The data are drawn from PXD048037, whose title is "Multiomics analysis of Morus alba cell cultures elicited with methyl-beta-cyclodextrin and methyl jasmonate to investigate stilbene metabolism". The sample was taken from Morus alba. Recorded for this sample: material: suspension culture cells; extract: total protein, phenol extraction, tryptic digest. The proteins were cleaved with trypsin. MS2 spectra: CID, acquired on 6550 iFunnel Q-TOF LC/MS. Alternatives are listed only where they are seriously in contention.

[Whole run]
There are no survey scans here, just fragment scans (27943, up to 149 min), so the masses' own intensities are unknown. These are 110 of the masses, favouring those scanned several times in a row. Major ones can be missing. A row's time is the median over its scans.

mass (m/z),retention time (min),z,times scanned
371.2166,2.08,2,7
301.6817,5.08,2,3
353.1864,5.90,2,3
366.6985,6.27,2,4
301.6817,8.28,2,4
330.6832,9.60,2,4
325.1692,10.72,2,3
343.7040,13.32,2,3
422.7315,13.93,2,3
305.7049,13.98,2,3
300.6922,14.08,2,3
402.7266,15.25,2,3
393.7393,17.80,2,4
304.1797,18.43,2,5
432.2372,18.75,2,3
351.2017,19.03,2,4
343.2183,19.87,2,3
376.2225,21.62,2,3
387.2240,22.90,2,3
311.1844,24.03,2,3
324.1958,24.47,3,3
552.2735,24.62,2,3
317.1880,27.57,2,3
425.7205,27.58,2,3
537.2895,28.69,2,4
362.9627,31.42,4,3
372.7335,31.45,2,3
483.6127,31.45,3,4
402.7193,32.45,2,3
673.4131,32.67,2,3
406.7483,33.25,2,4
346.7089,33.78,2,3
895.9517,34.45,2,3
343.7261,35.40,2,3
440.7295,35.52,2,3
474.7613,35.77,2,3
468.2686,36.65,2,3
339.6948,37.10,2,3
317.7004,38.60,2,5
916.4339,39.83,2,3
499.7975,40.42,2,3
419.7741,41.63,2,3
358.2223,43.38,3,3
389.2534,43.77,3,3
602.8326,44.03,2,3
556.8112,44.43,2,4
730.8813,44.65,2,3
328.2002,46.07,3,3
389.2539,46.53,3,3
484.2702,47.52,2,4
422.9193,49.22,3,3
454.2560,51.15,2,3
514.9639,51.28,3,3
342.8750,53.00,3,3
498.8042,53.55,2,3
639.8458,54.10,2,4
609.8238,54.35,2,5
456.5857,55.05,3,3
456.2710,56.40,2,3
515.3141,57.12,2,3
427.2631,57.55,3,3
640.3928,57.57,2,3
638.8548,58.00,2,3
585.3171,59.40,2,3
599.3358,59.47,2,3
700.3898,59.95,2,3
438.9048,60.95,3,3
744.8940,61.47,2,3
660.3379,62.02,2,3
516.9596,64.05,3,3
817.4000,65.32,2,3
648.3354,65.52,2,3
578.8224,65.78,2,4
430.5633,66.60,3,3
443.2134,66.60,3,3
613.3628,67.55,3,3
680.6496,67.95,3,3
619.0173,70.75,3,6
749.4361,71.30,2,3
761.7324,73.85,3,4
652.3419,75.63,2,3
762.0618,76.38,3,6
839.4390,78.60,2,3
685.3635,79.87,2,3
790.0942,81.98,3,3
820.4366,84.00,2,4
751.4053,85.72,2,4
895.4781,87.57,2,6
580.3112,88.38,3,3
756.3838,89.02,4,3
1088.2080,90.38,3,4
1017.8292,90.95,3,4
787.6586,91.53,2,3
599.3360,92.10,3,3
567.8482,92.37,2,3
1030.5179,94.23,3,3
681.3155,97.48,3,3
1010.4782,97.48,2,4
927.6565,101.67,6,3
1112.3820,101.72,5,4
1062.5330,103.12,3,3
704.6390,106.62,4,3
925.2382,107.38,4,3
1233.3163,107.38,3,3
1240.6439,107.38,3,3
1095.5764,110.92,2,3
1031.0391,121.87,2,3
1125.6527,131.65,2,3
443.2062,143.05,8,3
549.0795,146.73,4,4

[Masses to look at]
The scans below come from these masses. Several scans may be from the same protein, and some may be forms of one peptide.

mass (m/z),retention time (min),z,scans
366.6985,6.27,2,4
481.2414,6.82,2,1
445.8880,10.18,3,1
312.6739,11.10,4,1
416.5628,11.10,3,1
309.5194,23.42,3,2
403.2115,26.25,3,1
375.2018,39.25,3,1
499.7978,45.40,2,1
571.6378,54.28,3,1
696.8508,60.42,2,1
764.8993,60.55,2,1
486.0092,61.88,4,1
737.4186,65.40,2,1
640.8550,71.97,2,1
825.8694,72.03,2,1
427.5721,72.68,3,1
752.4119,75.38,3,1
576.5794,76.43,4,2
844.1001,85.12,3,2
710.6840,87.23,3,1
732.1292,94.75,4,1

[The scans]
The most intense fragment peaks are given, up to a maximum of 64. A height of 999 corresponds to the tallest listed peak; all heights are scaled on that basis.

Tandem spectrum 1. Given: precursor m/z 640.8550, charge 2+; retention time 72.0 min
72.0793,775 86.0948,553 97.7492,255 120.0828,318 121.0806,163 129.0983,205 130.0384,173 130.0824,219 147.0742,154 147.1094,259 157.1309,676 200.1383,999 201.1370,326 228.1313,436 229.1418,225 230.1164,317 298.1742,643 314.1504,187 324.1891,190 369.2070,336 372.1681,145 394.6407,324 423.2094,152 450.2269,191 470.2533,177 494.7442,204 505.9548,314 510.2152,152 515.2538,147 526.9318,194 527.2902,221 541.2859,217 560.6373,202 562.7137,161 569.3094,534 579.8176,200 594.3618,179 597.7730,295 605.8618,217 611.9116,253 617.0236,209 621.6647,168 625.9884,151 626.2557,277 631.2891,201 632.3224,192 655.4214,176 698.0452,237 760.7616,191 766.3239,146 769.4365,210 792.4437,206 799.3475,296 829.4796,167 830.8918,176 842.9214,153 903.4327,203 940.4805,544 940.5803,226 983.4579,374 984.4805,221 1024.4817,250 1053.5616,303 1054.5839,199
Proposed sequence: NILEEIVWHK
Confidence: fairly high
Source protein: indole-3-glycerol-phosphate synthase (L484_004864, W9QFM4, Morus notabilis)
Annotated peaks: V immonium = 72.0793; L/I immonium = 86.0948; y1-NH3 = 130.0824; y1 = 147.1094; a2 = 200.1383; b2 = 228.1313; b3-NH3 = 324.1891; int(VWH) = 423.2094; b4 = 470.2533; y8^2 = 527.2902; y4 = 569.3094; p-NH3^2 = 632.3224; y7 = 940.4805; y8 = 1053.5616

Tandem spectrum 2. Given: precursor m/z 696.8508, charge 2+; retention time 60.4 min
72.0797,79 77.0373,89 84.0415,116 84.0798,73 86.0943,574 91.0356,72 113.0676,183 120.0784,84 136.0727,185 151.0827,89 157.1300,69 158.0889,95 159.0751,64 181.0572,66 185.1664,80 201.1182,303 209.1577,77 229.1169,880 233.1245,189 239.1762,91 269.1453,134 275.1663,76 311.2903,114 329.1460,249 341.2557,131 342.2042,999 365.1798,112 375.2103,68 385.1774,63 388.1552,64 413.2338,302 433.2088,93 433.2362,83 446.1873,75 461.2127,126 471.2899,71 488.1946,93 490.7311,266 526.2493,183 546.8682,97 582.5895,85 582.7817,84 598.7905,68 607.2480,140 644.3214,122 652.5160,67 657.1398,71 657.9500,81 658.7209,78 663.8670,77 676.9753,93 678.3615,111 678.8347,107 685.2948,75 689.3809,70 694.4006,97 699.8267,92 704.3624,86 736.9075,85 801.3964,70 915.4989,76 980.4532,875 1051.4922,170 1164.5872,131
Proposed sequence: DILAPYLDESEK
Confidence: fairly high
Source protein: Putative Xaa-Pro aminopeptidase P (L484_009039, W9RAY7, Morus notabilis)
Annotated peaks: K-NH3 immonium = 84.0798; L/I immonium = 86.0943; b2 = 229.1169; b3 = 342.2042; b4 = 413.2338; y7-H2O^2 = 433.2088; y8^2 = 490.7311; y9^2 = 526.2493; y10^2 = 582.7817; y5 = 607.2480; y8 = 980.4532; y9 = 1051.4922; y10 = 1164.5872

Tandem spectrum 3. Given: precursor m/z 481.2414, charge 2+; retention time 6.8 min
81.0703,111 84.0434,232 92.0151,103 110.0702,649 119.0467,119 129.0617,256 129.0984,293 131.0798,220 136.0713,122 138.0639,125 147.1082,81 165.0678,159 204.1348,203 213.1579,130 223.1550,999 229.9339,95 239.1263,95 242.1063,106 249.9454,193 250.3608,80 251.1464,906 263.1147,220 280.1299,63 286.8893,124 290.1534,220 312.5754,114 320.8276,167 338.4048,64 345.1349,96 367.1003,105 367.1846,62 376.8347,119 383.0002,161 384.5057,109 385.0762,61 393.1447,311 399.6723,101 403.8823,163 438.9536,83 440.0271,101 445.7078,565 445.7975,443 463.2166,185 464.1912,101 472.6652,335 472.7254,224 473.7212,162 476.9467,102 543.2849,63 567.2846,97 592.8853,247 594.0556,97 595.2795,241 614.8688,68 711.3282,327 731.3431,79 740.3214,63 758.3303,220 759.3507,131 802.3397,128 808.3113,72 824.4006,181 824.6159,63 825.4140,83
Proposed sequence: HLSEQYGK
Confidence: fairly high
Source protein: Bifunctional protein FolD (L484_009083, W9R8B6, Morus notabilis)
Annotated peaks: E-H2O immonium = 84.0434; H immonium = 110.0702; y2 = 204.1348; a2 = 223.1550; b2 = 251.1464; b7-NH3^2 = 399.6723; p-NH3^2 = 472.7254; a5 = 567.2846; b5 = 595.2795; y6 = 711.3282; b6-H2O = 740.3214; b6 = 758.3303; y7 = 824.4006

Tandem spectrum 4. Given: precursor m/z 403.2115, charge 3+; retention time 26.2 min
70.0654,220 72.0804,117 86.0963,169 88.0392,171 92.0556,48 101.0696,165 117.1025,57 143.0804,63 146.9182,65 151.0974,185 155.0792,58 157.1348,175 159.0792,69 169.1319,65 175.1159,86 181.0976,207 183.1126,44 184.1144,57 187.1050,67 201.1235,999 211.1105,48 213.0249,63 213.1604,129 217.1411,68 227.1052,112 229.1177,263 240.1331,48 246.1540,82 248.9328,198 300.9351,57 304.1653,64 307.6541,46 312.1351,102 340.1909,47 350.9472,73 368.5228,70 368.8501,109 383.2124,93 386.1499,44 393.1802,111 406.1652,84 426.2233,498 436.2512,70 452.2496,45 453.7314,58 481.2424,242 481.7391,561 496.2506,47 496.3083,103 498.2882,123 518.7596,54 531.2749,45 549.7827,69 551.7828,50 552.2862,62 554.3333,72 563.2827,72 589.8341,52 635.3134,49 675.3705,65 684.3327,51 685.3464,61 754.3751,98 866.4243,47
Proposed sequence: DIQPEELHAR
Confidence: fairly high
Source protein: Chaperone surA (L484_004376, W9RAX5, Morus notabilis)
Annotated peaks: P immonium = 70.0654; L/I immonium = 86.0963; a1 = 88.0392; Q immonium = 101.0696; y1 = 175.1159; a2 = 201.1235; b2-H2O = 211.1105; b2 = 229.1177; y2 = 246.1540; y5-H2O^2 = 304.1653; y3 = 383.2124; y7^2 = 426.2233; y8-H2O^2 = 481.2424; b8^2 = 481.7391; y4 = 496.3083; y6 = 754.3751

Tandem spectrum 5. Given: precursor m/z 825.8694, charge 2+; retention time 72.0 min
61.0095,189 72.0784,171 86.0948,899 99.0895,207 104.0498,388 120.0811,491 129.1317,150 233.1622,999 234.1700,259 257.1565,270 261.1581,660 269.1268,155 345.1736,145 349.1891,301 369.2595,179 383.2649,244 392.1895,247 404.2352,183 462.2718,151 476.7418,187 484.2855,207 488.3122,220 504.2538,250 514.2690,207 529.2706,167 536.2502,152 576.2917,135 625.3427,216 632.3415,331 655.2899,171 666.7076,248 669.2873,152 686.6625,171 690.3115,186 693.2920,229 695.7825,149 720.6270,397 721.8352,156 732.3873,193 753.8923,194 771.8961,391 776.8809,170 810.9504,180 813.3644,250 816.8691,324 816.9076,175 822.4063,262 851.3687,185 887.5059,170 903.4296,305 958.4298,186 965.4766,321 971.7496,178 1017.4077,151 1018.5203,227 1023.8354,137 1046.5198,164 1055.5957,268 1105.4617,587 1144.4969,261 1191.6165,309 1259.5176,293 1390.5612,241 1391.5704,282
Proposed sequence: FIMDGEMSDYIMAK
Confidence: high
Source protein: 3-isopropylmalate dehydratase (L484_011268, W9RYX0, Morus notabilis)
Annotated peaks: L/I immonium = 86.0948; M immonium = 104.0498; F immonium = 120.0811; a2 = 233.1622; b2 = 261.1581; y3 = 349.1891; y4 = 462.2718; y5 = 625.3427; b6 = 693.2920; y12^2 = 695.7825; y8 = 958.4298; y10 = 1144.4969; y11 = 1259.5176; y12 = 1390.5612; y12 M+1 = 1391.5704

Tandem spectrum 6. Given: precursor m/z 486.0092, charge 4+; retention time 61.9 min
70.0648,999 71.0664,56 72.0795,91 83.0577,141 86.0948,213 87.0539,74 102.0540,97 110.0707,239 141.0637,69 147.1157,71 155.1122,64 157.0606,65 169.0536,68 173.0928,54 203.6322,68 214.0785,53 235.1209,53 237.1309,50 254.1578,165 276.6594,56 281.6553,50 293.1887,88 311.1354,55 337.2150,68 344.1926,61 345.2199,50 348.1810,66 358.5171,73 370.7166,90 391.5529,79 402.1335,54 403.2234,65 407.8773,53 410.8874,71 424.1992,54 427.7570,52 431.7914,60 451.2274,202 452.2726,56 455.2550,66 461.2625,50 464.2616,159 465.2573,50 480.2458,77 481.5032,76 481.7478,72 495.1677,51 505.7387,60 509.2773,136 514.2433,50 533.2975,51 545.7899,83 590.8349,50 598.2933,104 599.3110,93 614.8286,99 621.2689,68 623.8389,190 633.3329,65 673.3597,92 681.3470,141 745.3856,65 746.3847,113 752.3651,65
Proposed sequence: RPPTGAPLHYVGPFEFR
Confidence: high
Source protein: indole-3-glycerol-phosphate synthase (L484_004864, W9QFM4, Morus notabilis)
Annotated peaks: P immonium = 70.0648; V immonium = 72.0795; L/I immonium = 86.0948; E immonium = 102.0540; H immonium = 110.0707; b2-NH3 = 237.1309; b2 = 254.1578; b6-H2O^2 = 281.6553; y5^2 = 348.1810; y3 = 451.2274; b9-H2O^2 = 455.2550; b9^2 = 464.2616; p-H2O^4 = 481.5032; p-NH3^4 = 481.7478; b5 = 509.2773; b10^2 = 545.7899; y4 = 598.2933; b12-H2O^2 = 614.8286; b12^2 = 623.8389; y11^2 = 681.3470; y13^2 = 745.3856; y6 = 752.3651

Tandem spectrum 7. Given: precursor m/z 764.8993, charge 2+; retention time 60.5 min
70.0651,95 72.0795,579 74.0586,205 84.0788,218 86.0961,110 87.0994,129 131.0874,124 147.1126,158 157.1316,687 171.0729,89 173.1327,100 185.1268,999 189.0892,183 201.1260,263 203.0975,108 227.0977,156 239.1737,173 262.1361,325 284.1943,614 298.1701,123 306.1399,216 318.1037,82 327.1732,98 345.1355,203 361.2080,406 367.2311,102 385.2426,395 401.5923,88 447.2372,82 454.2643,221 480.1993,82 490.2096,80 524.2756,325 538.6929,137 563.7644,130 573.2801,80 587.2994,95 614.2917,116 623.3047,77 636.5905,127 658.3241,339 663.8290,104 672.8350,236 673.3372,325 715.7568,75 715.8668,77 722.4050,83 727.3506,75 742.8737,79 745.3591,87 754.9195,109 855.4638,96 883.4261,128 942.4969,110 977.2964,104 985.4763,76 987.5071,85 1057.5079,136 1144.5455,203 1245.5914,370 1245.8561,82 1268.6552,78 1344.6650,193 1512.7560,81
Proposed sequence: AIVTSDSAFIYVDK
Confidence: high
Source protein: Putative Xaa-Pro aminopeptidase P (L484_009039, W9RAY7, Morus notabilis)
Annotated peaks: V immonium = 72.0795; T immonium = 74.0586; L/I immonium = 86.0961; y1 = 147.1126; a2 = 157.1316; b2 = 185.1268; y2 = 262.1361; b3 = 284.1943; y3 = 361.2080; b4-H2O = 367.2311; b4 = 385.2426; b5-H2O = 454.2643; y4 = 524.2756; y10-H2O^2 = 563.7644; b6 = 587.2994; y11-H2O^2 = 614.2917; y11^2 = 623.3047; y12-H2O^2 = 663.8290; y12^2 = 672.8350; y12^2 M+1 = 673.3372; b8-H2O = 727.3506; b8 = 745.3591; y7 = 855.4638; y8 = 942.4969; b10-H2O = 987.5071; y9 = 1057.5079; y10 = 1144.5455; y11 = 1245.5914; y12 = 1344.6650

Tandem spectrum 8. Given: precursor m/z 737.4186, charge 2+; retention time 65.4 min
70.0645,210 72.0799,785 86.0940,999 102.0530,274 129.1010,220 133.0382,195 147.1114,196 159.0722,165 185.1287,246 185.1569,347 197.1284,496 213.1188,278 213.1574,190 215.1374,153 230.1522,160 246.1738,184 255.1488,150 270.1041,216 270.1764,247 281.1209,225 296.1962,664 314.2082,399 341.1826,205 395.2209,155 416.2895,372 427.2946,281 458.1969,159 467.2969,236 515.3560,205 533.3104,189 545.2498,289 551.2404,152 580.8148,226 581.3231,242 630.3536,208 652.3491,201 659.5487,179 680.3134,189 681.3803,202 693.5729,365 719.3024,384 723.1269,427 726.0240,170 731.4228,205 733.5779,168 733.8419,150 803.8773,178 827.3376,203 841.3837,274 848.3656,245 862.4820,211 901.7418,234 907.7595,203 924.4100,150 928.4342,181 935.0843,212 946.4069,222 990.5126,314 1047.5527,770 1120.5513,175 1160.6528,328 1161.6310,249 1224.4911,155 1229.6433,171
Proposed sequence: LTVIGQMDTVAVVK
Confidence: high
Source protein: HMA domain-containing protein (L484_001022, W9QN89, Morus notabilis)
Annotated peaks: V immonium = 72.0799; L/I immonium = 86.0940; y1-H2O = 129.1010; y1 = 147.1114; b2-H2O = 197.1284; b2 = 215.1374; b3-H2O = 296.1962; b3 = 314.2082; y4 = 416.2895; b4 = 427.2946; y5 = 515.3560; y11^2 = 580.8148; y12^2 = 630.3536; y7 = 731.4228; y8 = 862.4820; y9 = 990.5126; y10 = 1047.5527; y11 = 1160.6528

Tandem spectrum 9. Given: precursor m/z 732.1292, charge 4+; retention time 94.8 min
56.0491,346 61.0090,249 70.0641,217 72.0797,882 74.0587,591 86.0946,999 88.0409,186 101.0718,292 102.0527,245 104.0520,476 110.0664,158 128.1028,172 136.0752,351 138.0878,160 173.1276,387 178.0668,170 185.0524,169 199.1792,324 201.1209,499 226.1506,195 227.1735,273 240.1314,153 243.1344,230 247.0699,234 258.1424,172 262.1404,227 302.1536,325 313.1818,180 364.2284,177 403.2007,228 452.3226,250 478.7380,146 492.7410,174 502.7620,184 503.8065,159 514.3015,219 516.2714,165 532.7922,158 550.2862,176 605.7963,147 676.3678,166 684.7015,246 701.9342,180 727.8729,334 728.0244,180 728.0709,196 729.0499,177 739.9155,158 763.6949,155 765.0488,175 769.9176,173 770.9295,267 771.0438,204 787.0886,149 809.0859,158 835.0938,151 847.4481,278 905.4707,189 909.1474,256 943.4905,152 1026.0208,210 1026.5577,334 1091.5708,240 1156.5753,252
Proposed sequence: VTGMLLEMDQTEVLHLIESPDALKDK
Confidence: fairly high
Source protein: Polyadenylate-binding protein (L484_002728, W9QI86, Morus notabilis)
Annotated peaks: P immonium = 70.0641; V immonium = 72.0797; y1^2 = 74.0587; L/I immonium = 86.0946; E immonium = 102.0527; M immonium = 104.0520; a2 = 173.1276; b2 = 201.1209; b3-H2O = 240.1314; b3 = 258.1424; y2 = 262.1404; int(LHL) = 364.2284; y9-H2O^2 = 492.7410; p-NH3^4 = 727.8729; y19^3 = 728.0244; y13^2 = 739.9155; y20^3 = 771.0438; y24^3 = 909.1474; y18^2 = 1026.0208; y19^2 = 1091.5708

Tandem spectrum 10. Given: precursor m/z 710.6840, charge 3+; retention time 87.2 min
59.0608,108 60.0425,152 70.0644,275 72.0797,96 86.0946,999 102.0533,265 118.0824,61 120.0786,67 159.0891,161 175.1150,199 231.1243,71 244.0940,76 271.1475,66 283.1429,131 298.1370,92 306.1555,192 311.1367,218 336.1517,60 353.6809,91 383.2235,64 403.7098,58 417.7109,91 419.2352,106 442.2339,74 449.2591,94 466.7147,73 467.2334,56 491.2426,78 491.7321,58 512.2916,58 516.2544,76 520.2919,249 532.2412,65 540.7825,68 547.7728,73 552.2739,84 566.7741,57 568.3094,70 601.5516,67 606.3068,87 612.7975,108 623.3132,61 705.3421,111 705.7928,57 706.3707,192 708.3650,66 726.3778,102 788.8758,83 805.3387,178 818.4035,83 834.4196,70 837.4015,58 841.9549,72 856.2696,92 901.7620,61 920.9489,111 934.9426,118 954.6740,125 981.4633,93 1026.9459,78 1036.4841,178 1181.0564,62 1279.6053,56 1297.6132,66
Proposed sequence: YFLQATQELSDQWTLMR
Confidence: high
Source protein: Putative Xaa-Pro aminopeptidase P (L484_009039, W9RAY7, Morus notabilis)
Annotated peaks: S immonium = 60.0425; L/I immonium = 86.0946; E immonium = 102.0533; F immonium = 120.0786; W immonium = 159.0891; y1 = 175.1150; a2 = 283.1429; y2 = 306.1555; b2 = 311.1367; y5^2 = 353.6809; y6^2 = 417.7109; y3 = 419.2352; y7-NH3^2 = 466.7147; y4 = 520.2919; b4 = 552.2739; y9-NH3^2 = 566.7741; b5 = 623.3132; y5 = 706.3707; y6 = 834.4196; b8 = 981.4633; y8 = 1036.4841; b11-NH3 = 1279.6053

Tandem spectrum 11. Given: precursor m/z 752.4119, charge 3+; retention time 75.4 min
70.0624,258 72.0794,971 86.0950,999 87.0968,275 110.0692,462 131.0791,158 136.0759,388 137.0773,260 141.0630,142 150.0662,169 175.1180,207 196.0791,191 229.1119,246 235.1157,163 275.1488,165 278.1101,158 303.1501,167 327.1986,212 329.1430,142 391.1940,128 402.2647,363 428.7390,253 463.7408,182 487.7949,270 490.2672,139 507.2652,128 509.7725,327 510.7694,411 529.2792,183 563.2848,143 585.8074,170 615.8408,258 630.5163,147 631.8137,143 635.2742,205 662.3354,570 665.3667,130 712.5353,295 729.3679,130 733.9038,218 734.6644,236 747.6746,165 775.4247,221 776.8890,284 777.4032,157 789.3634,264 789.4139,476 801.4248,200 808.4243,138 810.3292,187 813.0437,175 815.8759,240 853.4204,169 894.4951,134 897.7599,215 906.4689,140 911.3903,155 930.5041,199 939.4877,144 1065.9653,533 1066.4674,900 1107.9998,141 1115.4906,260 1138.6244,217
Proposed sequence: DRPPVEINPVIVHPLEFAGR
Confidence: fairly high
Source protein: Putative Xaa-Pro aminopeptidase P (L484_009039, W9RAY7, Morus notabilis)
Annotated peaks: P immonium = 70.0624; V immonium = 72.0794; L/I immonium = 86.0950; H immonium = 110.0692; y1 = 175.1180; y8^2 = 463.7408; b9^2 = 509.7725; b11^2 = 615.8408; b12^2 = 665.3667; b13^2 = 733.9038; y7 = 789.4139; b16-H2O^2 = 894.4951; y10 = 1138.6244

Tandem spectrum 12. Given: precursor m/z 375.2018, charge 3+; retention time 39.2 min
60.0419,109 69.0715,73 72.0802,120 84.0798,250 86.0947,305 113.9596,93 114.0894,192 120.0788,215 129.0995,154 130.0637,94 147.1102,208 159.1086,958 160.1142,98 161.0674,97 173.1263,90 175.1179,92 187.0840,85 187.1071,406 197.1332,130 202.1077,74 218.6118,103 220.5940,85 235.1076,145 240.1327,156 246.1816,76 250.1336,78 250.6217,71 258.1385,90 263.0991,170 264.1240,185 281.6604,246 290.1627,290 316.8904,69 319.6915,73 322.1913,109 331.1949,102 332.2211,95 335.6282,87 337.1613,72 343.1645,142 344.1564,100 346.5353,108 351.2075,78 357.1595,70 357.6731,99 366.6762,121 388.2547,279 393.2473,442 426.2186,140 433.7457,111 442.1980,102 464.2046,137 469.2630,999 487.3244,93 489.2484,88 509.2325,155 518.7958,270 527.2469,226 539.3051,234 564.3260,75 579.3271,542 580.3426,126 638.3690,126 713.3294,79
Proposed sequence: EKDTAWFVK
Confidence: fairly high
Source protein: Protein disulfide-isomerase 5-1 (L484_014410, W9RN46, Morus notabilis)
Annotated peaks: V immonium = 72.0802; K-NH3 immonium = 84.0798; F immonium = 120.0788; y1 = 147.1102; b2-H2O = 240.1327; y2 = 246.1816; b5-H2O^2 = 264.1240; y4-NH3^2 = 281.6604; y4^2 = 290.1627; b6-H2O^2 = 357.1595; y3 = 393.2473; b8^2 = 489.2484; b5-H2O = 527.2469; y4 = 579.3271; b6-H2O = 713.3294

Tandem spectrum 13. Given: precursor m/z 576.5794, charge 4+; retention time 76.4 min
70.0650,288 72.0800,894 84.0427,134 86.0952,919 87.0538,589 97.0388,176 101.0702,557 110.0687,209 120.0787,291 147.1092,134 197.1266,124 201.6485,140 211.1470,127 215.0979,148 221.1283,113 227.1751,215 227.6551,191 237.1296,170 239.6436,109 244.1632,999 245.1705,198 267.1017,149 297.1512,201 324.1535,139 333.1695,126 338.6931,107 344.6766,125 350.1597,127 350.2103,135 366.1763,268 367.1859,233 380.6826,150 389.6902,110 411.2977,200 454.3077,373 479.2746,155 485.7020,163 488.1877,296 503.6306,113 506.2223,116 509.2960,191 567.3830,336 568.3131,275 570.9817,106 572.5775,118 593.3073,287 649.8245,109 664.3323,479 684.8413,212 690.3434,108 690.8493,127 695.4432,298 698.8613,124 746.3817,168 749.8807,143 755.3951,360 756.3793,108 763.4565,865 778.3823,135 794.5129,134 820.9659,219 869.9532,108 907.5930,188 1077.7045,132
Proposed sequence: VHELNANPDVHGILVQLPLPK
Confidence: high
Source protein: Bifunctional protein FolD (L484_009083, W9R8B6, Morus notabilis)
Annotated peaks: P immonium = 70.0650; V immonium = 72.0800; E-H2O immonium = 84.0427; L/I immonium = 86.0952; N immonium = 87.0538; Q immonium = 101.0702; H immonium = 110.0687; int(IL) = 227.1751; y4^2 = 227.6551; y2 = 244.1632; b5^2 = 297.1512; b3 = 366.1763; b7^2 = 389.6902; y4 = 454.3077; y5 = 567.3830; b5 = 593.3073; b6 = 664.3323; b13-NH3^2 = 690.3434; b13-NH3^2 M+1 = 690.8493; y6 = 695.4432; b13^2 = 698.8613; b14-H2O^2 = 746.3817; b14^2 = 755.3951; y14^2 = 763.4565; b7 = 778.3823; y7 = 794.5129; y8 = 907.5930; y10 = 1077.7045

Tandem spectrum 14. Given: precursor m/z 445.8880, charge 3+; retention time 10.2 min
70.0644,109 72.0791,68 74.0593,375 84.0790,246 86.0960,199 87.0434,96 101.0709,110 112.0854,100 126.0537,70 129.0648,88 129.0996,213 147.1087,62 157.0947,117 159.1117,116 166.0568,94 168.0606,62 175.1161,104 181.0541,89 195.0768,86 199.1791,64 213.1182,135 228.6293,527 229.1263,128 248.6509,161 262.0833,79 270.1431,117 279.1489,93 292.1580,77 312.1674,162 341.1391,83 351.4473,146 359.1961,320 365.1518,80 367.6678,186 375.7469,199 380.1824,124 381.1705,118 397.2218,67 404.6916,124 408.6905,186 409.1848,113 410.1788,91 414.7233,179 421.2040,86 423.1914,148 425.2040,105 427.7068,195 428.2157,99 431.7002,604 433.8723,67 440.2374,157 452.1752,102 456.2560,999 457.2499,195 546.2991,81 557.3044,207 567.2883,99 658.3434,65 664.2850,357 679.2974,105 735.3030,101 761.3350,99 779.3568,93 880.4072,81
Proposed sequence: KYEEQTTPPSR
Confidence: high
Source protein: Far upstream element-binding protein 2 (L484_019523, W9R3G4, Morus notabilis)
Annotated peaks: P immonium = 70.0644; T immonium = 74.0593; K-NH3 immonium = 84.0790; Q immonium = 101.0709; R-NH3 immonium = 112.0854; y1 = 175.1161; y4^2 = 228.6293; y5^2 = 279.1489; y3 = 359.1961; b6-H2O^2 = 381.1705; b3 = 421.2040; b7-H2O^2 = 431.7002; y4 = 456.2560; y5 = 557.3044; y6 = 658.3434; b6-H2O = 761.3350; b6 = 779.3568; b7 = 880.4072

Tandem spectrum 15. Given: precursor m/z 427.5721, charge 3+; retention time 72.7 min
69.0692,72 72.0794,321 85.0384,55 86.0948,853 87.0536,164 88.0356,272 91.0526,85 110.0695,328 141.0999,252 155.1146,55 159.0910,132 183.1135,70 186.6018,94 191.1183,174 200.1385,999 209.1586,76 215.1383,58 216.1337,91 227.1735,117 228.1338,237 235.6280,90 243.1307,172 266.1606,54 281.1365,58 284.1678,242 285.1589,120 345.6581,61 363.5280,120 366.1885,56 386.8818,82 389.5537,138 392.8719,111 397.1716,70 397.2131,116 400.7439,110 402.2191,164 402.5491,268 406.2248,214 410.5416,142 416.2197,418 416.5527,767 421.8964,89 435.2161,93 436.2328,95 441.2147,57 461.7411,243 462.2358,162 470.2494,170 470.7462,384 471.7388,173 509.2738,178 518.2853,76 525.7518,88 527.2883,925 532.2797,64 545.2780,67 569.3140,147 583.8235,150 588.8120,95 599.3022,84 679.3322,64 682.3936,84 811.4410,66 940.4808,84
The same neutral mass as scan 1, at another charge. The peaks in common include that scan's b2, y4, y7 and y8^2.
Proposed sequence: NILEEIVWHK
Confidence: high
Source protein: indole-3-glycerol-phosphate synthase (L484_004864, W9QFM4, Morus notabilis)
Annotated peaks: V immonium = 72.0794; L/I immonium = 86.0948; a1 = 87.0536; H immonium = 110.0695; W immonium = 159.0910; a2 = 200.1385; int(LE-CO) = 215.1383; int(IL) = 227.1735; b2 = 228.1338; y3^2 = 235.6280; int(LE) = 243.1307; y2-H2O = 266.1606; y2 = 284.1678; y4^2 = 285.1589; y9^3 = 389.5537; y6-H2O^2 = 397.2131; y6^2 = 406.2248; p-NH3^3 = 421.8964; y7-H2O^2 = 461.7411; y7-NH3^2 = 462.2358; y3 = 470.2494; y7^2 = 470.7462; y8-H2O^2 = 518.2853; y8^2 = 527.2883; y4 = 569.3140; y9^2 = 583.8235; b5 = 599.3022; y5 = 682.3936; b7 = 811.4410; y7 = 940.4808

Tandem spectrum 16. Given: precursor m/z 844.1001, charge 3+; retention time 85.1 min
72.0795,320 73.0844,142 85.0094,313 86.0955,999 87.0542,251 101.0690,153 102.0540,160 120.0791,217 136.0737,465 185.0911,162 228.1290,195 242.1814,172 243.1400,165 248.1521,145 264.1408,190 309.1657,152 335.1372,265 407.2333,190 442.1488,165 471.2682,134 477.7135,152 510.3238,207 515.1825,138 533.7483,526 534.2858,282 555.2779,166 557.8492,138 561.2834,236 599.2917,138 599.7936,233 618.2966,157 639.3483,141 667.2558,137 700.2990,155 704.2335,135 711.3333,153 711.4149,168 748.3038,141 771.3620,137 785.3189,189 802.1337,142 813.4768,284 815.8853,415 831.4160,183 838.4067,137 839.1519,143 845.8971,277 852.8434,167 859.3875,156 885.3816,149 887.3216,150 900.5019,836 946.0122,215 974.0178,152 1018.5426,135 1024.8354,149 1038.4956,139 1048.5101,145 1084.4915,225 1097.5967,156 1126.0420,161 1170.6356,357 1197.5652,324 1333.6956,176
Proposed sequence: NPDDNTQVSLLYGNVSPDDILLK
Confidence: fairly high
Source protein: NADH-cytochrome b5 reductase (L484_005844, W9QFK6, Morus notabilis)
Annotated peaks: V immonium = 72.0795; L/I immonium = 86.0955; a1 = 87.0542; Y immonium = 136.0737; int(YGN) = 335.1372; y7^2 = 407.2333; b4 = 442.1488; b7 = 785.3189; y7 = 813.4768; p-NH3^3 = 838.4067; y8 = 900.5019; b10 = 1084.4915; y11 = 1170.6356; b11 = 1197.5652; y12 = 1333.6956

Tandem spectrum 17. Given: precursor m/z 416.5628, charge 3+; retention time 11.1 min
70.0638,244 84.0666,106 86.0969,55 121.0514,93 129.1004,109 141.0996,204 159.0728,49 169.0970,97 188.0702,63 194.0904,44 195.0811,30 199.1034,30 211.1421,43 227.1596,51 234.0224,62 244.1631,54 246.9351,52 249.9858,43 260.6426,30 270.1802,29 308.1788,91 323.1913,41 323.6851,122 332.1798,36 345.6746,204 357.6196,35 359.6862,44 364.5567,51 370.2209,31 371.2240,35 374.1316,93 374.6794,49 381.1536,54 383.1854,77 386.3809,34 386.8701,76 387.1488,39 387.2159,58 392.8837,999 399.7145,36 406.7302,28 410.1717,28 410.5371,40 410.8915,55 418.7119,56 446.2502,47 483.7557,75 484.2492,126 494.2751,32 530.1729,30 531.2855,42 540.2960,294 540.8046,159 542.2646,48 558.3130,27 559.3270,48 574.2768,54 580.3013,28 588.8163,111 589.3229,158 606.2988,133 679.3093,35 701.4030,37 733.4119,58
Proposed sequence: APLGHDVEGKPK
Confidence: fairly high
Source protein: NADH-cytochrome b5 reductase (L484_005844, W9QFK6, Morus notabilis)
Annotated peaks: P immonium = 70.0638; L/I immonium = 86.0969; a2 = 141.0996; b2 = 169.0970; y2 = 244.1631; y11^3 = 392.8837; p-NH3^3 = 410.8915; y9^2 = 483.7557; y10-H2O^2 = 531.2855; y10^2 = 540.2960; y11-NH3^2 = 580.3013; y11^2 = 588.8163; y11^2 M+1 = 589.3229

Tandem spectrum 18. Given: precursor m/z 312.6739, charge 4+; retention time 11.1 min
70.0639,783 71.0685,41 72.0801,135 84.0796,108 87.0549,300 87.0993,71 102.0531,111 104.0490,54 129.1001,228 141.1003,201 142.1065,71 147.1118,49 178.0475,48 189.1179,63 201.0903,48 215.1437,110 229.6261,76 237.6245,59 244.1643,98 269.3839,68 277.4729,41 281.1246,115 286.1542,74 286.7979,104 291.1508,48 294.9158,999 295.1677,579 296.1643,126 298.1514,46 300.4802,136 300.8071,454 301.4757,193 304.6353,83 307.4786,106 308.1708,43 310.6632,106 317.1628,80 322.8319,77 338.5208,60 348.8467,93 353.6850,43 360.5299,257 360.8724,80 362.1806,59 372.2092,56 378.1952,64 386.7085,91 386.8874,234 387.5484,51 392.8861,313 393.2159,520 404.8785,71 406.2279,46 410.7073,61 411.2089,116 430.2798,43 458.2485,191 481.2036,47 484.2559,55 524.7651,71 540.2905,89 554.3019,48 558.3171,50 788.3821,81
The same neutral mass as scan 17, in a different charge state and at about the same time. Shared peaks include scan 17's y2, y10^2 and y11^3.
Proposed sequence: APLGHDVEGKPK
Confidence: high
Source protein: NADH-cytochrome b5 reductase (L484_005844, W9QFK6, Morus notabilis)
Annotated peaks: P immonium = 70.0639; P immonium M+1 = 71.0685; V immonium = 72.0801; K-NH3 immonium = 84.0796; E immonium = 102.0531; y1-H2O = 129.1001; a2 = 141.1003; y1 = 147.1118; y4^2 = 215.1437; b5-H2O^2 = 229.6261; y2 = 244.1643; p-H2O^4 = 308.1708; y9^3 = 322.8319; y10^3 = 360.5299; y7-NH3^2 = 378.1952; y7^2 = 386.7085; y11^3 = 392.8861; b5-H2O = 458.2485; int(HDVE) = 481.2036; y10^2 = 540.2905; y5 = 558.3171

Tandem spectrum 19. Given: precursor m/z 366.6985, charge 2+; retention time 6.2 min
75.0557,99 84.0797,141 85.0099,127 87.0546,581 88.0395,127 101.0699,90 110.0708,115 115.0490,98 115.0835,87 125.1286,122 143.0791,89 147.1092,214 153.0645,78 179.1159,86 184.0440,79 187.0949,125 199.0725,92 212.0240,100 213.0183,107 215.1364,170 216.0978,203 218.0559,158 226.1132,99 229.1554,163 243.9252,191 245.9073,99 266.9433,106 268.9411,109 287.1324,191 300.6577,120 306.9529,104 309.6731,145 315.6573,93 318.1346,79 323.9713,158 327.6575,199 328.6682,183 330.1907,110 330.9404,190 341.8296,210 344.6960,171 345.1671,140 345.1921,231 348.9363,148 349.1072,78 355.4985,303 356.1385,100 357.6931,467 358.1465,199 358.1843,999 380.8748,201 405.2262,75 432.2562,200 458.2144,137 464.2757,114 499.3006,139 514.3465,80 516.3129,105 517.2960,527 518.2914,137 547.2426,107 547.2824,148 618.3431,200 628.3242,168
Proposed sequence: NTLEGAK
Confidence: low
Source protein: Bifunctional protein FolD (L484_009083, W9R8B6, Morus notabilis), if the peptide is right
Annotated peaks: K-NH3 immonium = 84.0797; a1 = 87.0546; b2-NH3 = 199.0725; b2 = 216.0978; y6^2 = 309.6731; p-H2O^2 = 357.6931; p-NH3^2 = 358.1843; y5 = 517.2960; y6 = 618.3431

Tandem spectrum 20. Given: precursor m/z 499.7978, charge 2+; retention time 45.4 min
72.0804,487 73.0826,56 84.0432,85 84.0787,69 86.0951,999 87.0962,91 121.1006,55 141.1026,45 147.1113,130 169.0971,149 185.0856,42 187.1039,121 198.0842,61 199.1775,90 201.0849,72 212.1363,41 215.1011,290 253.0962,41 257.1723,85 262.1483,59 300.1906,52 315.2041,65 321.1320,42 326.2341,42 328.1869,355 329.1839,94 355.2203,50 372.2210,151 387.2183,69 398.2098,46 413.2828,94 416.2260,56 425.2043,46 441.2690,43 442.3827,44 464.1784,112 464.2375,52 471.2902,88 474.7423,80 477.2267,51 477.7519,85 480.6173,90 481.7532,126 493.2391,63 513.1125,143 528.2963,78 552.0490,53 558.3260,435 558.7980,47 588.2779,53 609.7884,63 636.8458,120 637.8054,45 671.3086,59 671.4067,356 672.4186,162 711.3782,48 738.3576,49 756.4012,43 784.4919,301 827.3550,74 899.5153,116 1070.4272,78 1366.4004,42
Proposed sequence: VDIISVGPAK
Confidence: high
Source protein: HMA domain-containing protein (L484_001022, W9QN89, Morus notabilis)
Annotated peaks: V immonium = 72.0804; V immonium M+1 = 73.0826; L/I immonium = 86.0951; int(PA-CO) = 141.1026; y1 = 147.1113; int(PA) = 169.0971; b2 = 215.1011; a3 = 300.1906; y3 = 315.2041; b3 = 328.1869; y4 = 372.2210; b4 = 441.2690; y5 = 471.2902; b5 = 528.2963; y6 = 558.3260; y7 = 671.4067; y8 = 784.4919; y9 = 899.5153

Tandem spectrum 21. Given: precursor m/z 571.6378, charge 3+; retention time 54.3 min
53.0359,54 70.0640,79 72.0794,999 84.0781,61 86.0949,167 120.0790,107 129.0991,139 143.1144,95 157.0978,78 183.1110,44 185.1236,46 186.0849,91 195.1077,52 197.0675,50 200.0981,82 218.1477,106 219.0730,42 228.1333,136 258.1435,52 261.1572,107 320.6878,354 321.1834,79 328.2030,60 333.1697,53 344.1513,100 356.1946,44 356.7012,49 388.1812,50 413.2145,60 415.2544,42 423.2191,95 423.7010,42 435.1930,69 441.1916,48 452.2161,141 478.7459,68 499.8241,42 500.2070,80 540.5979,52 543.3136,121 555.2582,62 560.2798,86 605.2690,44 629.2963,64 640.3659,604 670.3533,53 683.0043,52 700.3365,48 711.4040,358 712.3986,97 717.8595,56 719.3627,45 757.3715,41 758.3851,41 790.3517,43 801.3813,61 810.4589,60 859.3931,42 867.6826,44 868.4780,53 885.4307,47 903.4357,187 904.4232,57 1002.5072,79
Proposed sequence: LFNNASAGAGVAPPLDAK
Confidence: fairly high
Source protein: Far upstream element-binding protein 2 (L484_019523, W9R3G4, Morus notabilis)
Annotated peaks: P immonium = 70.0640; V immonium = 72.0794; L/I immonium = 86.0949; F immonium = 120.0790; int(GV) = 157.0978; y2 = 218.1477; int(AGV) = 228.1333; b2 = 261.1572; y6^2 = 320.6878; y5 = 543.3136; b5 = 560.2798; b6-H2O = 629.2963; y6 = 640.3659; b7-H2O = 700.3365; y7 = 711.4040; y16-H2O^2 = 717.8595; b8-H2O = 757.3715; y8 = 810.4589; b10-H2O = 885.4307; b10 = 903.4357; b11 = 1002.5072

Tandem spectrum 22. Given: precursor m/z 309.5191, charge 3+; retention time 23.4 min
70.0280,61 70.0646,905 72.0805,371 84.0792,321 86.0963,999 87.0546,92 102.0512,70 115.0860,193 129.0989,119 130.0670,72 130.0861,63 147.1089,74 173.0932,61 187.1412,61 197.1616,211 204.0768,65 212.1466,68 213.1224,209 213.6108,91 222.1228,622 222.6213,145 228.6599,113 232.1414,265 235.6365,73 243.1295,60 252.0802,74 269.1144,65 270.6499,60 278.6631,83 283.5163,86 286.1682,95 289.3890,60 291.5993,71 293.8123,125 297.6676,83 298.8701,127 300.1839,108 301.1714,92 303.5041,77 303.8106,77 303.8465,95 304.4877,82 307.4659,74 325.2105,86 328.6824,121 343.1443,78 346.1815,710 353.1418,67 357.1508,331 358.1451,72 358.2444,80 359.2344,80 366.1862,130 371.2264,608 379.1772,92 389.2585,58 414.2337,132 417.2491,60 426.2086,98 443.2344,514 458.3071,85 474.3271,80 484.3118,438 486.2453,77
Proposed sequence: KIEIPNGR
Confidence: fairly high
Source protein: Far upstream element-binding protein 2 (L484_019523, W9R3G4, Morus notabilis)
Annotated peaks: P immonium = 70.0646; K-NH3 immonium = 84.0792; L/I immonium = 86.0963; N immonium = 87.0546; y4-NH3^2 = 213.6108; y4^2 = 222.1228; y2 = 232.1414; y5^2 = 278.6631; p-NH3^3 = 303.8465; y3 = 346.1815; b3 = 371.2264; y4-NH3 = 426.2086; y4 = 443.2344; b4 = 484.3118

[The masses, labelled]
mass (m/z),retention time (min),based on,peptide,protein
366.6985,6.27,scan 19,NTLEGAK (uncertain),"Bifunctional protein FolD (W9R8B6), if the peptide is right"
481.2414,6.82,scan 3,HLSEQYGK,Bifunctional protein FolD (W9R8B6)
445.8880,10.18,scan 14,KYEEQTTPPSR,Far upstream element-binding protein 2 (W9R3G4)
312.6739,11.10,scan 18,APLGHDVEGKPK,NADH-cytochrome b5 reductase (W9QFK6)
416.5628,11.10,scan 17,APLGHDVEGKPK,NADH-cytochrome b5 reductase (W9QFK6)
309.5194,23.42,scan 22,KIEIPNGR,Far upstream element-binding protein 2 (W9R3G4)
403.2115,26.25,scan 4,DIQPEELHAR,Chaperone surA (W9RAX5)
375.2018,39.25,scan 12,EKDTAWFVK,Protein disulfide-isomerase 5-1 (W9RN46)
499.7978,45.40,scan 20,VDIISVGPAK,HMA domain-containing protein (W9QN89)
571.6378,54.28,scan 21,LFNNASAGAGVAPPLDAK,Far upstream element-binding protein 2 (W9R3G4)
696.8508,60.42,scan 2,DILAPYLDESEK,Putative Xaa-Pro aminopeptidase P (W9RAY7)
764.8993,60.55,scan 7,AIVTSDSAFIYVDK,Putative Xaa-Pro aminopeptidase P (W9RAY7)
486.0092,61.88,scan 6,RPPTGAPLHYVGPFEFR,indole-3-glycerol-phosphate synthase (W9QFM4)
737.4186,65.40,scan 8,LTVIGQMDTVAVVK,HMA domain-containing protein (W9QN89)
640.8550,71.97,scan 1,NILEEIVWHK,indole-3-glycerol-phosphate synthase (W9QFM4)
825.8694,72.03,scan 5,FIMDGEMSDYIMAK,3-isopropylmalate dehydratase (W9RYX0)
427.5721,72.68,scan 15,NILEEIVWHK,indole-3-glycerol-phosphate synthase (W9QFM4)
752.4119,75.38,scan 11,DRPPVEINPVIVHPLEFAGR,Putative Xaa-Pro aminopeptidase P (W9RAY7)
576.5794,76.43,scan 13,VHELNANPDVHGILVQLPLPK,Bifunctional protein FolD (W9R8B6)
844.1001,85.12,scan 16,NPDDNTQVSLLYGNVSPDDILLK,NADH-cytochrome b5 reductase (W9QFK6)
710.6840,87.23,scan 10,YFLQATQELSDQWTLMR,Putative Xaa-Pro aminopeptidase P (W9RAY7)
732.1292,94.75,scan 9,VTGMLLEMDQTEVLHLIESPDALKDK,Polyadenylate-binding protein (W9QI86)

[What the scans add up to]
- Scans 1, 6 and 15: 2 peptides of indole-3-glycerol-phosphate synthase (L484_004864, W9QFM4, Morus notabilis). These scans cover residues 95-111 and 121-130 of its 394 residues.
- Scans 2, 7, 10 and 11: 4 peptides of Putative Xaa-Pro aminopeptidase P (L484_009039, W9RAY7, Morus notabilis). These scans cover residues 72-88, 149-168, 218-231 and 637-648 of its 660 residues.
- Scans 3 and 13: 2 peptides of Bifunctional protein FolD (L484_009083, W9R8B6, Morus notabilis). These scans cover residues 33-40 and 91-111 of its 264 residues. Scan 19 may belong here too.
- Scans 8 and 20: 2 peptides of HMA domain-containing protein (L484_001022, W9QN89, Morus notabilis). These scans cover residues 43-56 and 64-73 of its 105 residues.
- Scans 14, 21 and 22: 3 peptides of Far upstream element-binding protein 2 (L484_019523, W9R3G4, Morus notabilis). These scans cover residues 19-29, 74-91 and 139-146 of its 692 residues.
- Scans 16, 17 and 18: 2 peptides of NADH-cytochrome b5 reductase (L484_005844, W9QFK6, Morus notabilis). These scans cover residues 134-145 and 229-251 of its 344 residues.